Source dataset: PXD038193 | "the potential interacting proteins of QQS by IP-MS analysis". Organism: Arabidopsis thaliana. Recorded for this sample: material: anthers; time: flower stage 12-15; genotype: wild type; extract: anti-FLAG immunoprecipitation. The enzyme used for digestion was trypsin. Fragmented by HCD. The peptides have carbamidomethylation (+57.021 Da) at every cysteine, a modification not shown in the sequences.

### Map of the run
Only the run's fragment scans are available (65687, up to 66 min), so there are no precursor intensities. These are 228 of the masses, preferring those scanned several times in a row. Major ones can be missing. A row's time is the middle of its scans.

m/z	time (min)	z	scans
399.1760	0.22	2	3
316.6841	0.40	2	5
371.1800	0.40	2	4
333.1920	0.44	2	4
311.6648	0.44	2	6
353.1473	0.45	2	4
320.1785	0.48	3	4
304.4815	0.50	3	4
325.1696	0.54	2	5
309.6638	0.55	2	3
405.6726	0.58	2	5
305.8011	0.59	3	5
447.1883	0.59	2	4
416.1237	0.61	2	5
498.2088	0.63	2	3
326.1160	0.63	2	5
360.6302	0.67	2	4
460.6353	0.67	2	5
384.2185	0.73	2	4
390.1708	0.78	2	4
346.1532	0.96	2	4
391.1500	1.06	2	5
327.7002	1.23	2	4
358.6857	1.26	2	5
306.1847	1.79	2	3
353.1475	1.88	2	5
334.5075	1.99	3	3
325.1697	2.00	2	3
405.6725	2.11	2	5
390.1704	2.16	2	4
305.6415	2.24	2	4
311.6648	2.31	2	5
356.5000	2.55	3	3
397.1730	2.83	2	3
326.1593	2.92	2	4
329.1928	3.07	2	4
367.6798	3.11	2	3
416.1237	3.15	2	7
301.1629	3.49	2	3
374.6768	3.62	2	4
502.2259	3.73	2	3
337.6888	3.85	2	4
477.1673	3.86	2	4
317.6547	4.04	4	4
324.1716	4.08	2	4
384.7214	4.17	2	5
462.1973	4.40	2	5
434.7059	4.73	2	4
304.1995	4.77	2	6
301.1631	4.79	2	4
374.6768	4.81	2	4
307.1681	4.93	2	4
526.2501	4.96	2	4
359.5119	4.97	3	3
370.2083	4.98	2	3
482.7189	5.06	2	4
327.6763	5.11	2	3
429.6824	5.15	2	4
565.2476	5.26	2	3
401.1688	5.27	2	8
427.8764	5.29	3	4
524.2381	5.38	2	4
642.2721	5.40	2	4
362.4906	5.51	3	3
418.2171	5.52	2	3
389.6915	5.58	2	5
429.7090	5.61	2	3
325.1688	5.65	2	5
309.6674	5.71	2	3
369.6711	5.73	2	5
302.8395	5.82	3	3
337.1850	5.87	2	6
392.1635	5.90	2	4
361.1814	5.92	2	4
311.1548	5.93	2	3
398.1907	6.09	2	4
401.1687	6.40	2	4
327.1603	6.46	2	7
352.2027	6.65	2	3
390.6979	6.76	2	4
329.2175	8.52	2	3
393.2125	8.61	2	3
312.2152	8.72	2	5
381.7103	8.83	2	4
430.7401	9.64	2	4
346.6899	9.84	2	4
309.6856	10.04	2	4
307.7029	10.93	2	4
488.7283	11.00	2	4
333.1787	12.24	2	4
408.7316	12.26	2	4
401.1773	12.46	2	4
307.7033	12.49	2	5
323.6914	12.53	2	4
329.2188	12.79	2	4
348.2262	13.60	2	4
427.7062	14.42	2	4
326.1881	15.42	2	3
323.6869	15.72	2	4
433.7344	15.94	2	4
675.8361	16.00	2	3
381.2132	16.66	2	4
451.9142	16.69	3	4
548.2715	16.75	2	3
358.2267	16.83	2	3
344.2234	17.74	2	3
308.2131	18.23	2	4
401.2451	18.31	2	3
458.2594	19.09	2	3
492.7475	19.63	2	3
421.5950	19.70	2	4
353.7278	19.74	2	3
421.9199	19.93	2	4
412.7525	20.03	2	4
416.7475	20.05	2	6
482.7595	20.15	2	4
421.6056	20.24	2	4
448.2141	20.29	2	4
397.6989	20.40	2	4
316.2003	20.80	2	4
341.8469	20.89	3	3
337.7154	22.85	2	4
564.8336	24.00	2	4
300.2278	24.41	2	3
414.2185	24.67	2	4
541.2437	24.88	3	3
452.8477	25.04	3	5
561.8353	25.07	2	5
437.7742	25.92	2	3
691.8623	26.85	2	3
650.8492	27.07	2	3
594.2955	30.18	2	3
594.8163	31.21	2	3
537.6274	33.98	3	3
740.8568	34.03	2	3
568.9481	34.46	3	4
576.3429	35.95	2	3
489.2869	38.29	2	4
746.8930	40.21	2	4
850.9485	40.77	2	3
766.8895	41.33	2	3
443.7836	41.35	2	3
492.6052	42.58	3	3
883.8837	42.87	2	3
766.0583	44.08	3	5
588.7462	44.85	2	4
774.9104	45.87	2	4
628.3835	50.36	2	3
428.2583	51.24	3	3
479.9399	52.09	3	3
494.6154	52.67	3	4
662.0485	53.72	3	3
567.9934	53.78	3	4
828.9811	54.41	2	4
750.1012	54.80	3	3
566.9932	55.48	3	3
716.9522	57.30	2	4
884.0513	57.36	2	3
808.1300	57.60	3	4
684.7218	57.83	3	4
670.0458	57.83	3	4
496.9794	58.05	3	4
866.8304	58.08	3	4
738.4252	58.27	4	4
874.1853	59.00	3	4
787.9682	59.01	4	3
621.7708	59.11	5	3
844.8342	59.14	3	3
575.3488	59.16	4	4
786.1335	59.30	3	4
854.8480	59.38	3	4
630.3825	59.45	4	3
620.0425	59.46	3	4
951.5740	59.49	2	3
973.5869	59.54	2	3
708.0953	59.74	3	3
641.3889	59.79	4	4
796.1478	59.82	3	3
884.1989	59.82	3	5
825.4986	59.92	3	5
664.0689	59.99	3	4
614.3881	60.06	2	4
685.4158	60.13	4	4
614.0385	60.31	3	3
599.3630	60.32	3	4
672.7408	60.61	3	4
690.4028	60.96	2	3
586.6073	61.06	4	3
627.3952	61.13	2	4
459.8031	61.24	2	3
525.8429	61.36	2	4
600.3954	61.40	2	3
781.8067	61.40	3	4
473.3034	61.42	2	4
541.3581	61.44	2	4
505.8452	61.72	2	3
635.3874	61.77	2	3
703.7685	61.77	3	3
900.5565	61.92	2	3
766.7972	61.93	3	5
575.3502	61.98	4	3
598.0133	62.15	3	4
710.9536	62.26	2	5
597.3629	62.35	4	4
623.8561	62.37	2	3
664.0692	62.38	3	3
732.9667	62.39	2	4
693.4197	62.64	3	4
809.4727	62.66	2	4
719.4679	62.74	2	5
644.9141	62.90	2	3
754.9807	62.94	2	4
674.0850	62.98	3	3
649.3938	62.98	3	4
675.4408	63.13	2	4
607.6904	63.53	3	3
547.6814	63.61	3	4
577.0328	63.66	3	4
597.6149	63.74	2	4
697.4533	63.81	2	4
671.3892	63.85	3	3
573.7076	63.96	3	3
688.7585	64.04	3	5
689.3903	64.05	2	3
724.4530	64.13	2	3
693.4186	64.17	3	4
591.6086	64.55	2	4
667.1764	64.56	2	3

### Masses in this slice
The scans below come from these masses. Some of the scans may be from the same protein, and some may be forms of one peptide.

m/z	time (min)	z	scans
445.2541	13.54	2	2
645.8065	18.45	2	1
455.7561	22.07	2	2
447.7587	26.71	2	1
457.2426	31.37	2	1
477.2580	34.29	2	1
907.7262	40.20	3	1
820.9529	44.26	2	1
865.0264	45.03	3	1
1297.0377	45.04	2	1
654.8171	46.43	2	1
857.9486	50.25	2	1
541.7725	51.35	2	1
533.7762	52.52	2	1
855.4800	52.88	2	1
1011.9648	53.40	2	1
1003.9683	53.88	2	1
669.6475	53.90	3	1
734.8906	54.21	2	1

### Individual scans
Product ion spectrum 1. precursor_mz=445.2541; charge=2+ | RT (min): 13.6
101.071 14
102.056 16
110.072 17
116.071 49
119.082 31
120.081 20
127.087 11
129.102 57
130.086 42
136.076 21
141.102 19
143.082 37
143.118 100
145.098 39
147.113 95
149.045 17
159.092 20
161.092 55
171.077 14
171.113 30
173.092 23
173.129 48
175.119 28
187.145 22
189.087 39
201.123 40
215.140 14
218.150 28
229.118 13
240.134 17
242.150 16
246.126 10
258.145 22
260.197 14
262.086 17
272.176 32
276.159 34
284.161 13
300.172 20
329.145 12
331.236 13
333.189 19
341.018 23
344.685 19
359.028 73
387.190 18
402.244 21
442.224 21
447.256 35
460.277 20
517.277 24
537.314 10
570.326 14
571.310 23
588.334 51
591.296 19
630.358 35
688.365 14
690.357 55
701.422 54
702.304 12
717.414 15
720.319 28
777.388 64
Shortlist: {"STIQEAIK": 0.99}
Marked peaks: y1 (147.113); y1-18 (129.102); a2 (161.092); y6 (701.422); y5 (588.334); y1-17 (130.086); b2 (189.087); y5-17 (571.310); y4 (460.277); imm(E) (102.056); imm(Q) (101.071); y5-18 (570.326); b2-18 (171.077); y2 (260.197); y3 (331.236); b3-18 (284.161); internal QEA (329.145)

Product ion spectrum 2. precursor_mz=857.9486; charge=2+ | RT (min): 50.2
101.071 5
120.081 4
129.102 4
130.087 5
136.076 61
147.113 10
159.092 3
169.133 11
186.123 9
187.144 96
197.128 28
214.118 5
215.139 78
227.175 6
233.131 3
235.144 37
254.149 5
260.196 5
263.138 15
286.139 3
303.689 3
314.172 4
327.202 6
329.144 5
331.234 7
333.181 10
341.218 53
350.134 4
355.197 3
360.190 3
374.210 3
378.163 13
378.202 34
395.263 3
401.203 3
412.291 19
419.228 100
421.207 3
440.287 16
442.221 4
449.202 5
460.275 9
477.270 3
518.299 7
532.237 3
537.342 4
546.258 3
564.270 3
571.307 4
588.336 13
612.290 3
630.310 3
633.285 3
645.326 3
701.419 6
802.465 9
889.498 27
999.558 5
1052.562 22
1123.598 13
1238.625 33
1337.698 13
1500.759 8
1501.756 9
Relative to scan 1, the neutral mass is about 825.39 Da heavier. Recurring here: scan 1's y1, y2, y3, y4, y5 and y6.
Shortlist: {"TIYVDAYSTIQEAIK": 0.99}
Marked peaks: a2 (187.144); b2 (215.139); imm(Y) (136.076); internal YV-28 (235.144); b3 (378.202); y11 (1238.625); b2-18 (197.128); y8 (889.498); y9 (1052.562); internal YV (263.138); internal YVD (378.163); y10 (1123.598); y12 (1337.698); y5 (588.336); y1 (147.113); y13 isotope (1501.756); y4 (460.275); y7 (802.465); y13 (1500.759); y3 (331.234); y6 (701.419); internal YVDA (449.202); imm(Q) (101.071); internal QEA (329.144); y2 (260.196); y1-17 (130.087); y1-18 (129.102); y5-17 (571.307); internal DAY (350.134); internal EAI (314.172); b6-18 (645.326); b4 (477.270); internal VDA (286.139); b3-18 (360.190)

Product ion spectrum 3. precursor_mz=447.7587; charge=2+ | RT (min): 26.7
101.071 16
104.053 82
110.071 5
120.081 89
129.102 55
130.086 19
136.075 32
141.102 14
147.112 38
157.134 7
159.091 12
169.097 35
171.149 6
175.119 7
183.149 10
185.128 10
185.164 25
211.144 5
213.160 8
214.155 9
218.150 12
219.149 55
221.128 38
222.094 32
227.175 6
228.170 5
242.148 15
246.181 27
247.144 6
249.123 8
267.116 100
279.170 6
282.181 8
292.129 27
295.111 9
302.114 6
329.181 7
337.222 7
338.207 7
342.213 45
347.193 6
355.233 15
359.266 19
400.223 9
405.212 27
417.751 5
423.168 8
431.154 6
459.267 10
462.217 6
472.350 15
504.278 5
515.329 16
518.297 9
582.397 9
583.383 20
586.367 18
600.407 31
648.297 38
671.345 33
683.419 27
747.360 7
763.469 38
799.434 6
Shortlist: {"MYQIIVK": 0.99}
Marked peaks: a2 (267.116); imm(M) (104.053); y1-18 (129.102); y1 (147.112); y6 (763.469); imm(Y) (136.075); y5 (600.407); y2 (246.181); internal YQI (405.212); y5-17 (583.383); y3 (359.266); y1-17 (130.086); imm(Q) (101.071); y4 (472.350); internal QII (355.233); internal YQII (518.297); b2 (295.111); b3 (423.168); y2-18 (228.170)

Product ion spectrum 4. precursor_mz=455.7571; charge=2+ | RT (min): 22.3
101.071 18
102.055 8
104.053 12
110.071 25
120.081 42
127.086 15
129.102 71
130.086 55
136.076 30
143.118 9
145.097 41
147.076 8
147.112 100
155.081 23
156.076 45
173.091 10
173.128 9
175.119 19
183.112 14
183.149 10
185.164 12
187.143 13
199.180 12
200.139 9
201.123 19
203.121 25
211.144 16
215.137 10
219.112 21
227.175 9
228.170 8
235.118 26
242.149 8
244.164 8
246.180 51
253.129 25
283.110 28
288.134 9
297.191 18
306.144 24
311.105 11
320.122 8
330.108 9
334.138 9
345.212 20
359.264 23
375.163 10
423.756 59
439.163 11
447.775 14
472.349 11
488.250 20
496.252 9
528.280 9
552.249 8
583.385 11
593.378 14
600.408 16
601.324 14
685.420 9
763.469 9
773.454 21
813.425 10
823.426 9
Relative to scan 3, this peptide measures about 16.00 Da heavier. Recurring here: scan 3's y1, y2, y3, y4, y5 and y6. Moved by the same mass: scan 3's b2 to 311.105, b3 to 439.163.
Shortlist: {"M(+15.99)YQIIVK": 0.99}
Marked peaks: y1 (147.112); y1-18 (129.102); precursor-64^2 (423.756); y1-17 (130.086); y2 (246.180); imm(Y) (136.076); a2 (283.110); y3 (359.264); b4-64 (488.250); imm(Q) (101.071); y5 (600.408); imm(M) (104.053); y4 (472.349); b2 (311.105); b3 (439.163); y5-17 (583.385); b3-64 (375.163); y6 (763.469); b4 (552.249); y2-18 (228.170)

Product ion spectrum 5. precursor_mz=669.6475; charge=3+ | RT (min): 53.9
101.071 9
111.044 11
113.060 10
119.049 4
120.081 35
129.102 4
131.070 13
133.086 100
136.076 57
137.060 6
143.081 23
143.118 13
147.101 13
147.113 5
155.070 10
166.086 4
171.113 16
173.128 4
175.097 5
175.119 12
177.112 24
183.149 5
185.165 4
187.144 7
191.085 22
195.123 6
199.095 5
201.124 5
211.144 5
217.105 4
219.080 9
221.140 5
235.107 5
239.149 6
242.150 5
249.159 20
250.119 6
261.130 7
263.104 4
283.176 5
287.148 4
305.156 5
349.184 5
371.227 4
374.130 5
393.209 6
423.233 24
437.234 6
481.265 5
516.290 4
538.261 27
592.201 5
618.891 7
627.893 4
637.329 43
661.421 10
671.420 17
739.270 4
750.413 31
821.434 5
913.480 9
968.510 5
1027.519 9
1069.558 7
Shortlist: {"SMGSNDFLQNYLVDFTR": 0.99}
Marked peaks: imm(Y) (136.076); y5 (637.329); imm(F) (120.081); y6 (750.413); y4 (538.261); y3 (423.233); a2 (191.085); y1 (175.119); y8 (1027.519); b2 (219.080); imm(Q) (101.071); y7 (913.480); internal GSND (374.130); b6 (592.201); b7 (739.270)

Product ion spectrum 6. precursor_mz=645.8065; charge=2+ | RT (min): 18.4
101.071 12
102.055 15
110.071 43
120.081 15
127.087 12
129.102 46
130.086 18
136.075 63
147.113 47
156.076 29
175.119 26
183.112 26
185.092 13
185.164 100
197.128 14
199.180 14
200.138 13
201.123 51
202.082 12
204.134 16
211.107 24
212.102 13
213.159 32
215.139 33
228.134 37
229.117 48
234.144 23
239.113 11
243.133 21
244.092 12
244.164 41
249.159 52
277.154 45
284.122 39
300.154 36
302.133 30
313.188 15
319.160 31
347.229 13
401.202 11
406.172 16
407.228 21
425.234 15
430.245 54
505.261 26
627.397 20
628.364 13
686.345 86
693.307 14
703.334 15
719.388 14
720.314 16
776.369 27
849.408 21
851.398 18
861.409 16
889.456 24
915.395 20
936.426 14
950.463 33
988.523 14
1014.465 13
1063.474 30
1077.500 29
Shortlist: {"LNSDGTASDPWK": 0.90}
Marked peaks: y3 (430.245); y1 (147.113); y1-18 (129.102); b2 (228.134); y10 (1063.474); b2-17 (211.107); y1-17 (130.086); y8 (861.409); y6 (703.334); a2 (200.138)
Probably co-isolated: IVDNETISVDGK, 2+, precursor 645.33. Ions: y2 (204.134); b2 (213.159); y3 (319.160); y5 (505.261); y7 (719.388); y10 (1077.500)

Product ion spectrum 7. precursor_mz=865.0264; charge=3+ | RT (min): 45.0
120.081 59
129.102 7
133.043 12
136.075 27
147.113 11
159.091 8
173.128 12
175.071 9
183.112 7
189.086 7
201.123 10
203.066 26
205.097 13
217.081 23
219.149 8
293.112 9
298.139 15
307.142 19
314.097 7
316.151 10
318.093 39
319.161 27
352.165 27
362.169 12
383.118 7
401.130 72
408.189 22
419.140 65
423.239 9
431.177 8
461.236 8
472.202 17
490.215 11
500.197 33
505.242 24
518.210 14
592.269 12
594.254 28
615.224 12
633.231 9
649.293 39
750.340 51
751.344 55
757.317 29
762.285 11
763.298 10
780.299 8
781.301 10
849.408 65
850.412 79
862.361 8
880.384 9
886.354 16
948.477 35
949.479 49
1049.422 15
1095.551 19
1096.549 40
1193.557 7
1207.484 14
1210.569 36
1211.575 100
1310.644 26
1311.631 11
Shortlist: {"FGFVEASLGCCGTGTYEYGETCK": 0.99}
Marked peaks: imm(F) (120.081); y6 (757.317); y5 (594.254); imm(Y) (136.075); b3 (352.165); y3 (408.189); y2 (307.142); y7 (886.354); y8 (1049.422); y10 (1207.484); b2 (205.097); imm(C(cam)) (133.043); y1 (147.113); y13^2 (763.298); y1-18 (129.102)
Probably co-isolated: SDDTVDFVVTGSWGDK, 2+, precursor 864.39. Ions: b2 (203.066); b3 (318.093); y3 (319.161); b4 (419.140); y4 (505.242); b5 (518.210); y5 (592.269); b6 (633.231); y6 (649.293); y7 (750.340); b7 (780.299); y8 (849.408); y9 (948.477); y10 (1095.551); y11 (1210.569)

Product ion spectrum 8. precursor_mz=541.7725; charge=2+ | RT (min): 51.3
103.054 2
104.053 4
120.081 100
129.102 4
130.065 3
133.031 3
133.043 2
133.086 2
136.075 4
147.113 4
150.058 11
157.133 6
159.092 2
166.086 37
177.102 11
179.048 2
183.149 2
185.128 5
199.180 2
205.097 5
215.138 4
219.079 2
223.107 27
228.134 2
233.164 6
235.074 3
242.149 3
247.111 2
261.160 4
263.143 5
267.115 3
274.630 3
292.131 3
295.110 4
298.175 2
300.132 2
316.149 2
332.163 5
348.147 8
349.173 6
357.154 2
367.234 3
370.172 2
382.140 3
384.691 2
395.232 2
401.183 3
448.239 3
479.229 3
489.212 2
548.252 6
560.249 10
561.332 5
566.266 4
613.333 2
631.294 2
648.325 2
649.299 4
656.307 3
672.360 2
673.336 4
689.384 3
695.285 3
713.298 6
Shortlist: {"M(+15.99)INNAIFLM": 0.70, "none of these": 0.30}
Marked peaks: imm(F) (120.081); y1 (150.058); b5 (560.249); y2 (263.143); imm(M) (104.053); b6 (673.336); b6-17 (656.307); internal NNA (300.132); b4 (489.212)

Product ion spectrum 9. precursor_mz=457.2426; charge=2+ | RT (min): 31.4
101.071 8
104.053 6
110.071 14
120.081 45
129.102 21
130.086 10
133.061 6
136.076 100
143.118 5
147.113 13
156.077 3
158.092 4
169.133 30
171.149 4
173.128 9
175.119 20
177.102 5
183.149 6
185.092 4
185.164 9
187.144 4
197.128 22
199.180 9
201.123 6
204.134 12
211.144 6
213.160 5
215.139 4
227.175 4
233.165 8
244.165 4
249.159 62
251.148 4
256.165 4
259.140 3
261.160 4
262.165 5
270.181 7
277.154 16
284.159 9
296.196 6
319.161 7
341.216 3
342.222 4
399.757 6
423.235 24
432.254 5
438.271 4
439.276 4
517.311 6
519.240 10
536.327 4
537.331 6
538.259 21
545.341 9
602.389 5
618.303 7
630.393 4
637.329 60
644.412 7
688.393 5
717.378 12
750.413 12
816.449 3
Compared with scan 5, the neutral mass is about 1093.45 Da lighter. Shared peaks include that scan's y1, y3, y4, y5 and y6.
Shortlist: {"YLVDFTR": 0.98}
Marked peaks: imm(Y) (136.076); a2 (249.159); y5 (637.329); imm(F) (120.081); y3 (423.235); y4 (538.259); y1 (175.119); b2 (277.154); y6 (750.413); internal LV-28 (185.164); internal LV (213.160); y1-17 (158.092)

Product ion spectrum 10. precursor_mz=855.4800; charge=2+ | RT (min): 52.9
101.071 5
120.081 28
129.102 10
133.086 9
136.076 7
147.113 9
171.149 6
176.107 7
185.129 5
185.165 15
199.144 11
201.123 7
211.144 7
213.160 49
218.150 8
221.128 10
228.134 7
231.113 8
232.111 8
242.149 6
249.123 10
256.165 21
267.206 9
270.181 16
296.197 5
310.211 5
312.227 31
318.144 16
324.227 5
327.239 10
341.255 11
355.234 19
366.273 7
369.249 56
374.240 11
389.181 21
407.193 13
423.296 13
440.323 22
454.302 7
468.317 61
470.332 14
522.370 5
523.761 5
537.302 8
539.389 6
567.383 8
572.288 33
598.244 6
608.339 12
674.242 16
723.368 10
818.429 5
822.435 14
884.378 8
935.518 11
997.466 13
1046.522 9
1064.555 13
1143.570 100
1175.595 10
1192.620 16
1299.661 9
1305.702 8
Shortlist: {"LVVVGVPPMGCMPLIK": 0.99}
Marked peaks: y10 (1143.570); b5 (468.317); b2 (213.160); y10^2 (572.288); b3 (312.227); a5 (440.323); internal VVG (256.165); internal VVVG (355.234); internal PPMGCM (674.242); a2 (185.165); y4 (470.332); y1-18 (129.102); y9 (1046.522); y1 (147.113); y12 (1299.661); b6 (567.383); a6 (539.389); y7 (818.429); y9^2 (523.761); internal PLI (324.227)
Probably co-isolated: FTSAIQEIVDAYGVAK, 2+, precursor 856.45. Ions: y2 (218.150); b2 (249.123); y4 (374.240); b4 (407.193); y5 (537.302); y6 (608.339); y7 (723.368); y8 (822.435); y9 (935.518); y10 (1064.555); b11 (1175.595); y11 (1192.620); y12 (1305.702)

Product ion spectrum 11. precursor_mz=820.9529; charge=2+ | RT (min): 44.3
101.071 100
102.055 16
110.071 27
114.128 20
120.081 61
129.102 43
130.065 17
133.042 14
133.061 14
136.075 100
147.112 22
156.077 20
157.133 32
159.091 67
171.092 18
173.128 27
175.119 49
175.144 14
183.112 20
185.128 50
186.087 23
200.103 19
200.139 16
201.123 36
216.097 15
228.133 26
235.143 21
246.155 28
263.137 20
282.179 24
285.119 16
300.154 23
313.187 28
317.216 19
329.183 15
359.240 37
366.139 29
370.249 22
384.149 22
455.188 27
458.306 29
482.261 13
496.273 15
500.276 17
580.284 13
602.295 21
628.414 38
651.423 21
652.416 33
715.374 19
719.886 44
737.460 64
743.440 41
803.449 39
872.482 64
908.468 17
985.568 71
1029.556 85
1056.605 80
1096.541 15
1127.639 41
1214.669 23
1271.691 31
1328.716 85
Shortlist: {"LAQGGSAALEDAVVLAR": 0.99}
Marked peaks: imm(Q) (101.071); y14 (1328.716); y10 (1056.605); y9 (985.568); y8 (872.482); b2 (185.128); y1 (175.119); y15-18^2 (719.886); y7 (743.440); y11 (1127.639); y6 (628.414); y3 (359.240); a2 (157.133); y13 (1271.691); y4 (458.306); b3 (313.187); y2 (246.155); y12 (1214.669); imm(E) (102.055); internal GSA (216.097)

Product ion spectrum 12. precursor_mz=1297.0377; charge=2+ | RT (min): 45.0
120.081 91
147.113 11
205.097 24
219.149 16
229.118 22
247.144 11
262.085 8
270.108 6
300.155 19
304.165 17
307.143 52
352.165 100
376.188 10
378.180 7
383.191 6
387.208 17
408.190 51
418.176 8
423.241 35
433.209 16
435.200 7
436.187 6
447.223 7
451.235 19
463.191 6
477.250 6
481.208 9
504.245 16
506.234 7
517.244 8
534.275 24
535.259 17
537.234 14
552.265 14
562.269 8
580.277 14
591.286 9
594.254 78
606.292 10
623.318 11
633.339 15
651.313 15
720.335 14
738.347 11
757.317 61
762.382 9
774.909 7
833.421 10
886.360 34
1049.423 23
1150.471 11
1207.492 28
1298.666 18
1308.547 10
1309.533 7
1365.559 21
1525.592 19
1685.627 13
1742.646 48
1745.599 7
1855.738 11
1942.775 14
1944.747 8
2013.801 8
The same neutral mass as scan 7, at another charge and at about the same time. Recurring here: that scan's y1, y2, y3, y5, y6, y7, y8 and y10.
Shortlist: {"FGFVEASLGCCGTGTYEYGETCK": 0.99}
Marked peaks: b3 (352.165); imm(F) (120.081); y5 (594.254); y6 (757.317); y2 (307.143); y3 (408.190); y15 (1742.646); a4 (423.241); y7 (886.360); y10 (1207.492); b2 (205.097); y8 (1049.423); internal VE (229.118); y12 (1365.559); b4 (451.235); internal VEA (300.155); y13 (1525.592); internal GFV (304.165); internal FV-28 (219.149); internal GFVE (433.209); b6 (651.313); b5 (580.277); y17 (1942.775); y4 (537.234); b7-18 (720.335); y14 (1685.627); y1 (147.113); y16 (1855.738); b7 (738.347); internal FV (247.144); y9 (1150.471); a6 (623.318); internal FVE (376.188); b8-18 (833.421); y11 (1308.547); y18 (2013.801); internal SLGC (418.176); internal TC (262.085); b5-18 (562.269); internal FVEA (447.223)

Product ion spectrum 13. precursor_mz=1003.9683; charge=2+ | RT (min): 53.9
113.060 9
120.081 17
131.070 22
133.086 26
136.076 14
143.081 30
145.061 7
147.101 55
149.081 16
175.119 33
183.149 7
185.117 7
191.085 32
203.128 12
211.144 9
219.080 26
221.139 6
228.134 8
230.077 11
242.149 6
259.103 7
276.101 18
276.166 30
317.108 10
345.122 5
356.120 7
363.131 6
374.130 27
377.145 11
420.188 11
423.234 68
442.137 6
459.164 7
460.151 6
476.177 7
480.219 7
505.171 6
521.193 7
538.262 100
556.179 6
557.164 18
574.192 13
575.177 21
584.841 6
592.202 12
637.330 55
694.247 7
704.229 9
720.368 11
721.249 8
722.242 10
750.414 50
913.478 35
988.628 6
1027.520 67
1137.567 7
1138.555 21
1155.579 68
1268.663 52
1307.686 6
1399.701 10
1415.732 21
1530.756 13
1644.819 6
The same neutral mass as scan 5, at another charge and at about the same time. Recurring here: scan 5's b6, y1, y3, y4, y5, y6, y7 and y8.
Shortlist: {"SMGSNDFLQNYLVDFTR": 0.99}
Marked peaks: y4 (538.262); y3 (423.234); y9 (1155.579); y8 (1027.520); y5 (637.330); y10 (1268.663); y6 (750.414); y7 (913.478); y1 (175.119); a2 (191.085); y2 (276.166); internal GSND (374.130); b2 (219.080); y11 (1415.732); b6-17 (575.177); y9-17 (1138.555); b3 (276.101); imm(F) (120.081); imm(Y) (136.076); b6-18 (574.192); y12 (1530.756); b6 (592.202); internal NDF (377.145); internal ND (230.077); b7-17 (722.242); internal SND (317.108); y9-18 (1137.567); internal GS (145.061); internal GSN (259.103); b5-18 (459.164); b5-17 (460.151); b4 (363.131); internal LQ (242.149); b4-18 (345.122)

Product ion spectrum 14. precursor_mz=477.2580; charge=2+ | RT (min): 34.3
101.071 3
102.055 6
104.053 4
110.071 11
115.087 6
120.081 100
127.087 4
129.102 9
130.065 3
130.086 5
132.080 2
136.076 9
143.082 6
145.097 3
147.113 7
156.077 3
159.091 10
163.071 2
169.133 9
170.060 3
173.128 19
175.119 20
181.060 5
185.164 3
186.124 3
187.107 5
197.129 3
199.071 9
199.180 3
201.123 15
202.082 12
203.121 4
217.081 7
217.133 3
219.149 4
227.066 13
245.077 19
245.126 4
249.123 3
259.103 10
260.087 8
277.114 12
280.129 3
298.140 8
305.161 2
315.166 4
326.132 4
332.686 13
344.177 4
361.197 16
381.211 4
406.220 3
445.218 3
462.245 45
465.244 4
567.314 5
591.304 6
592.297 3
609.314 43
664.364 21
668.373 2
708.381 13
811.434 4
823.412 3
Shortlist: {"AAFPSVSFK": 0.99}
Marked peaks: imm(F) (120.081); y6 (664.364); y6^2 (332.686); y1-18 (129.102); y1 (147.113); a2 (115.087); b2 (143.082); y5 (567.314); y1-17 (130.086); y7 (811.434); y3 (381.211); y7^2 (406.220)

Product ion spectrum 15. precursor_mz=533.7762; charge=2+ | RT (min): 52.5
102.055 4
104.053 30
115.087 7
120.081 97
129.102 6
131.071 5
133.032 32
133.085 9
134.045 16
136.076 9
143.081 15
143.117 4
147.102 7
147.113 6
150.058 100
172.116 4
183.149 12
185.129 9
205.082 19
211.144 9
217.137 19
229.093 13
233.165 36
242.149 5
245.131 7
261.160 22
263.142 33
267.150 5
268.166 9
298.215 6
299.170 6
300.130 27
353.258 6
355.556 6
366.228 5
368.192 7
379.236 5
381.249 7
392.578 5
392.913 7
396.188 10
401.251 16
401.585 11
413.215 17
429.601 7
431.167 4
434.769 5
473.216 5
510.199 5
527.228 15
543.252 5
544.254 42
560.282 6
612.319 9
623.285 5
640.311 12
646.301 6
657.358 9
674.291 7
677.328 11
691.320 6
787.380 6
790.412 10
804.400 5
Shortlist: {"MINNAIFLM": 0.98}
Marked peaks: y1 (150.058); imm(F) (120.081); b5 (544.254); internal IF-28 (233.165); y2 (263.142); imm(M) (104.053); internal NNA (300.130); internal IF (261.160); a2 (217.137); internal INNA (413.215); b5-17 (527.228); internal NN (229.093); b6-17 (640.311); internal AI (185.129); b2 (245.131); b7-17 (787.380); internal NAI (299.170); b4 (473.216); b7 (804.400)

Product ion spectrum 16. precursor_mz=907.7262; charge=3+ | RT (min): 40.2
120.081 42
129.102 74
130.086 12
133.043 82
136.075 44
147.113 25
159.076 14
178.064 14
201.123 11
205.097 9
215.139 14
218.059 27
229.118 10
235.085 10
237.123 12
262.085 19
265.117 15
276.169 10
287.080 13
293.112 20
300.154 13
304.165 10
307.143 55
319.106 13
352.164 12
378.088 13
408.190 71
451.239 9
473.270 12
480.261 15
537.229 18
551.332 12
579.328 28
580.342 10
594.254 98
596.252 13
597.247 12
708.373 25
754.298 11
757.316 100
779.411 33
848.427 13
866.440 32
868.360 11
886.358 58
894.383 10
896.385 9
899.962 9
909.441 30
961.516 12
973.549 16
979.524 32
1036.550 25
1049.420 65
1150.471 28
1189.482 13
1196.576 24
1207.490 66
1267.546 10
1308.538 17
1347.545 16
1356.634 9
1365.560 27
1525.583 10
Relative to scan 12, this peptide measures about 128.10 Da heavier. Recurring here: scan 12's y6, y7, y8, y9, y10, y11, y12 and y13. Moved by the same mass: that scan's b3 to 480.261 (b4 here), b4 to 579.328 (b5 here), b5 to 708.373 (b6 here), b6 to 779.411 (b7 here), b7 to 866.440 (b8 here).
Shortlist: {"KFGFVEASLGCCGTGTYEYGETCK": 0.99}
Marked peaks: y6 (757.316); y5 (594.254); imm(C(cam)) (133.043); y1-18 (129.102); y3 (408.190); y10 (1207.490); y8 (1049.420); y7 (886.358); y2 (307.143); imm(Y) (136.075); imm(F) (120.081); b7 (779.411); b8 (866.440); b9 (979.524); y9 (1150.471); b5 (579.328); y12 (1365.560); internal GC (218.059); b10 (1036.550); y1 (147.113); b6 (708.373); b11 (1196.576); internal YE (293.112); internal TC (262.085); y4 (537.229); y11 (1308.538); y12-18 (1347.545); b4 (480.261); internal TY (265.117); internal AS (159.076); internal CGT (319.106); y10-18 (1189.482); b8-18 (848.427); internal VEA (300.154); internal GCC (378.088); internal FGF (352.164); b9-18 (961.516); internal TY-28 (237.123); y1-17 (130.086); a5 (551.332); y13-18^2 (754.298); internal SL (201.123); b2 (276.169); y13 (1525.583); internal GFV (304.165); internal VE (229.118); internal FG (205.097)

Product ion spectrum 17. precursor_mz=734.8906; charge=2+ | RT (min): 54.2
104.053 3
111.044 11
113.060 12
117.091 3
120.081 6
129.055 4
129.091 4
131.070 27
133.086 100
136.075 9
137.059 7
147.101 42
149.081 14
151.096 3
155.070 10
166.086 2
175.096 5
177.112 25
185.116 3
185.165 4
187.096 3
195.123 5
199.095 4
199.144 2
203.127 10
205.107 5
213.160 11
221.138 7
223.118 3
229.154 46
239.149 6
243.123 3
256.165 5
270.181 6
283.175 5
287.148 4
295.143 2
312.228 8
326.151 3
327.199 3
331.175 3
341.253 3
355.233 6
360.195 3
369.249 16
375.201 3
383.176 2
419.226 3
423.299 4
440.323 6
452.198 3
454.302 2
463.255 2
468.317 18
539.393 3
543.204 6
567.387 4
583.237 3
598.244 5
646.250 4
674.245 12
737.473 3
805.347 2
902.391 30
Relative to scan 10, the neutral mass is about 241.18 Da lighter. Recurring here: that scan's b2, b3, b5 and b6. Shifted by that mass: scan 10's y4 to 229.154 (y2 here), y9 to 805.347 (y7 here), y10 to 902.391 (y8 here).
Shortlist: {"LVVVGVPPMGCMPL": 0.98}
Marked peaks: y2 (229.154); y8 (902.391); b5 (468.317); internal PPMGCM (674.245); b2 (213.160); b3 (312.228); internal VVVG (355.233); internal PPMGC (543.204); a5 (440.323); internal VVG (256.165); a2 (185.165); b6 (567.387); imm(M) (104.053); internal PPM (326.151); y3 (360.195); a6 (539.393); internal PPMG (383.176); y7 (805.347)

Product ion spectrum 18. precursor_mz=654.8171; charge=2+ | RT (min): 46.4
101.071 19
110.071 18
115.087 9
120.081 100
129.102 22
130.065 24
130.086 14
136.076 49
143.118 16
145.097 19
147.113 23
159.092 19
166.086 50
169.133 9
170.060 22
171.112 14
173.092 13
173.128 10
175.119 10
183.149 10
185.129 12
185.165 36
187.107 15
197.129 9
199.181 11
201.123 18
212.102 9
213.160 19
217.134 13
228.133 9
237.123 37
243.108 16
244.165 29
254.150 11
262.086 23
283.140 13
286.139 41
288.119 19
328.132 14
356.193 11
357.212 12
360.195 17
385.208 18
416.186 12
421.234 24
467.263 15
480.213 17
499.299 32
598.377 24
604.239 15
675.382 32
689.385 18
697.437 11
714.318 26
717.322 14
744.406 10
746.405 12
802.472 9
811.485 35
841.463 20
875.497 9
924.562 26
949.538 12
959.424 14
Shortlist: {"TCVDQLNQIAF": 0.99}
Marked peaks: imm(F) (120.081); y1 (166.086); y2 (237.123); b2 (262.086); imm(Q) (101.071); b5 (604.239); b8 (959.424); b6 (717.322)

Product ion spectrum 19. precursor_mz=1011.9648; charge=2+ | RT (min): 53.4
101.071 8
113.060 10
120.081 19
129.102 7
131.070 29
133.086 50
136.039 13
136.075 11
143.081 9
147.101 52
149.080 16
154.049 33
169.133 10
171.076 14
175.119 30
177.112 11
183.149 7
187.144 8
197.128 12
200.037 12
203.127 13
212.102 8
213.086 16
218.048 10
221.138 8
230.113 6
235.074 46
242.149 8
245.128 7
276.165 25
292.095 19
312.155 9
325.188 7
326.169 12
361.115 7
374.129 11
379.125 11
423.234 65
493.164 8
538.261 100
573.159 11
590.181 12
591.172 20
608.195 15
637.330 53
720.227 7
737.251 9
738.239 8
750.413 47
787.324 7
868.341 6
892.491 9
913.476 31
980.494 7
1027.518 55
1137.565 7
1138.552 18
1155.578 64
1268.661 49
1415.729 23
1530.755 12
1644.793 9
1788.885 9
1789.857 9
Compared with scan 13, this peptide measures about 15.99 Da heavier. Recurring here: scan 13's y5, y6, y7, y8, y9, y10, y11 and y12. Shifted by that mass: that scan's b2 to 235.074, b3 to 292.095, b4 to 379.125, b6 to 608.195.
Shortlist: {"SM(+15.99)GSNDFLQNYLVDFTR": 0.99}
Marked peaks: y4 (538.261); y3 (423.234); y9 (1155.578); y8 (1027.518); y5 (637.330); y10 (1268.661); y6 (750.413); b2 (235.074); y7 (913.476); y1 (175.119); y2 (276.165); y11 (1415.729); b6-17 (591.172); imm(F) (120.081); b3 (292.095); y9-17 (1138.552); b6 (608.195); b2-64 (171.076); y12 (1530.755); b6-18 (590.181); imm(Y) (136.075); internal GSND (374.129); b4 (379.125); y13 (1644.793); b7-18 (737.251); imm(Q) (101.071); b7-17 (738.239); internal LQ (242.149); b4-18 (361.115); y9-18 (1137.565); b8 (868.341)

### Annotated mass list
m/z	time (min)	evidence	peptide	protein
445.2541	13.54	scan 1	STIQEAIK	At5g45950
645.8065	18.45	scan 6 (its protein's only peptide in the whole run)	LNSDGTASDPWK	NPF2.10 (rests on one peptide)
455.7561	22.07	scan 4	M(+15.99)YQIIVK	At5g45950
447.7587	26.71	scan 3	MYQIIVK	At5g45950
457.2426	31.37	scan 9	YLVDFTR	At5g45950
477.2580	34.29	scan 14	AAFPSVSFK	HGL1 (A0A178VA43)
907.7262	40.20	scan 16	KFGFVEASLGCCGTGTYEYGETCK	At5g45950
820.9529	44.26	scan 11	LAQGGSAALEDAVVLAR	MO1
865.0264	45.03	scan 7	FGFVEASLGCCGTGTYEYGETCK	At5g45950
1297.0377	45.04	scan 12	FGFVEASLGCCGTGTYEYGETCK	At5g45950
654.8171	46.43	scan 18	TCVDQLNQIAF	At5g45950
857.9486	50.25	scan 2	TIYVDAYSTIQEAIK	At5g45950
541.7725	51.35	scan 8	M(+15.99)INNAIFLM (uncertain)	At5g45950, if the peptide is right
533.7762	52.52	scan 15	MINNAIFLM	At5g45950
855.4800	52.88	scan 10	LVVVGVPPMGCMPLIK	At5g45950
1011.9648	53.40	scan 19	SM(+15.99)GSNDFLQNYLVDFTR	At5g45950
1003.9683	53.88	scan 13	SMGSNDFLQNYLVDFTR	At5g45950
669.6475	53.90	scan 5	SMGSNDFLQNYLVDFTR	At5g45950
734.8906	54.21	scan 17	LVVVGVPPMGCMPL	At5g45950

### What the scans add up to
- Scans 1, 2, 3, 4, 5, 7, 9, 10, 12, 13, 15, 16, 17, 18 and 19: 11 peptides of GDSL esterase/lipase At5g45950 (At5g45950, Q9FJ41). These scans cover residues 165-190, 222-237, 244-254, 275-289, 293-316 and 339-345 of its 357 residues. Scan 8 may belong here too.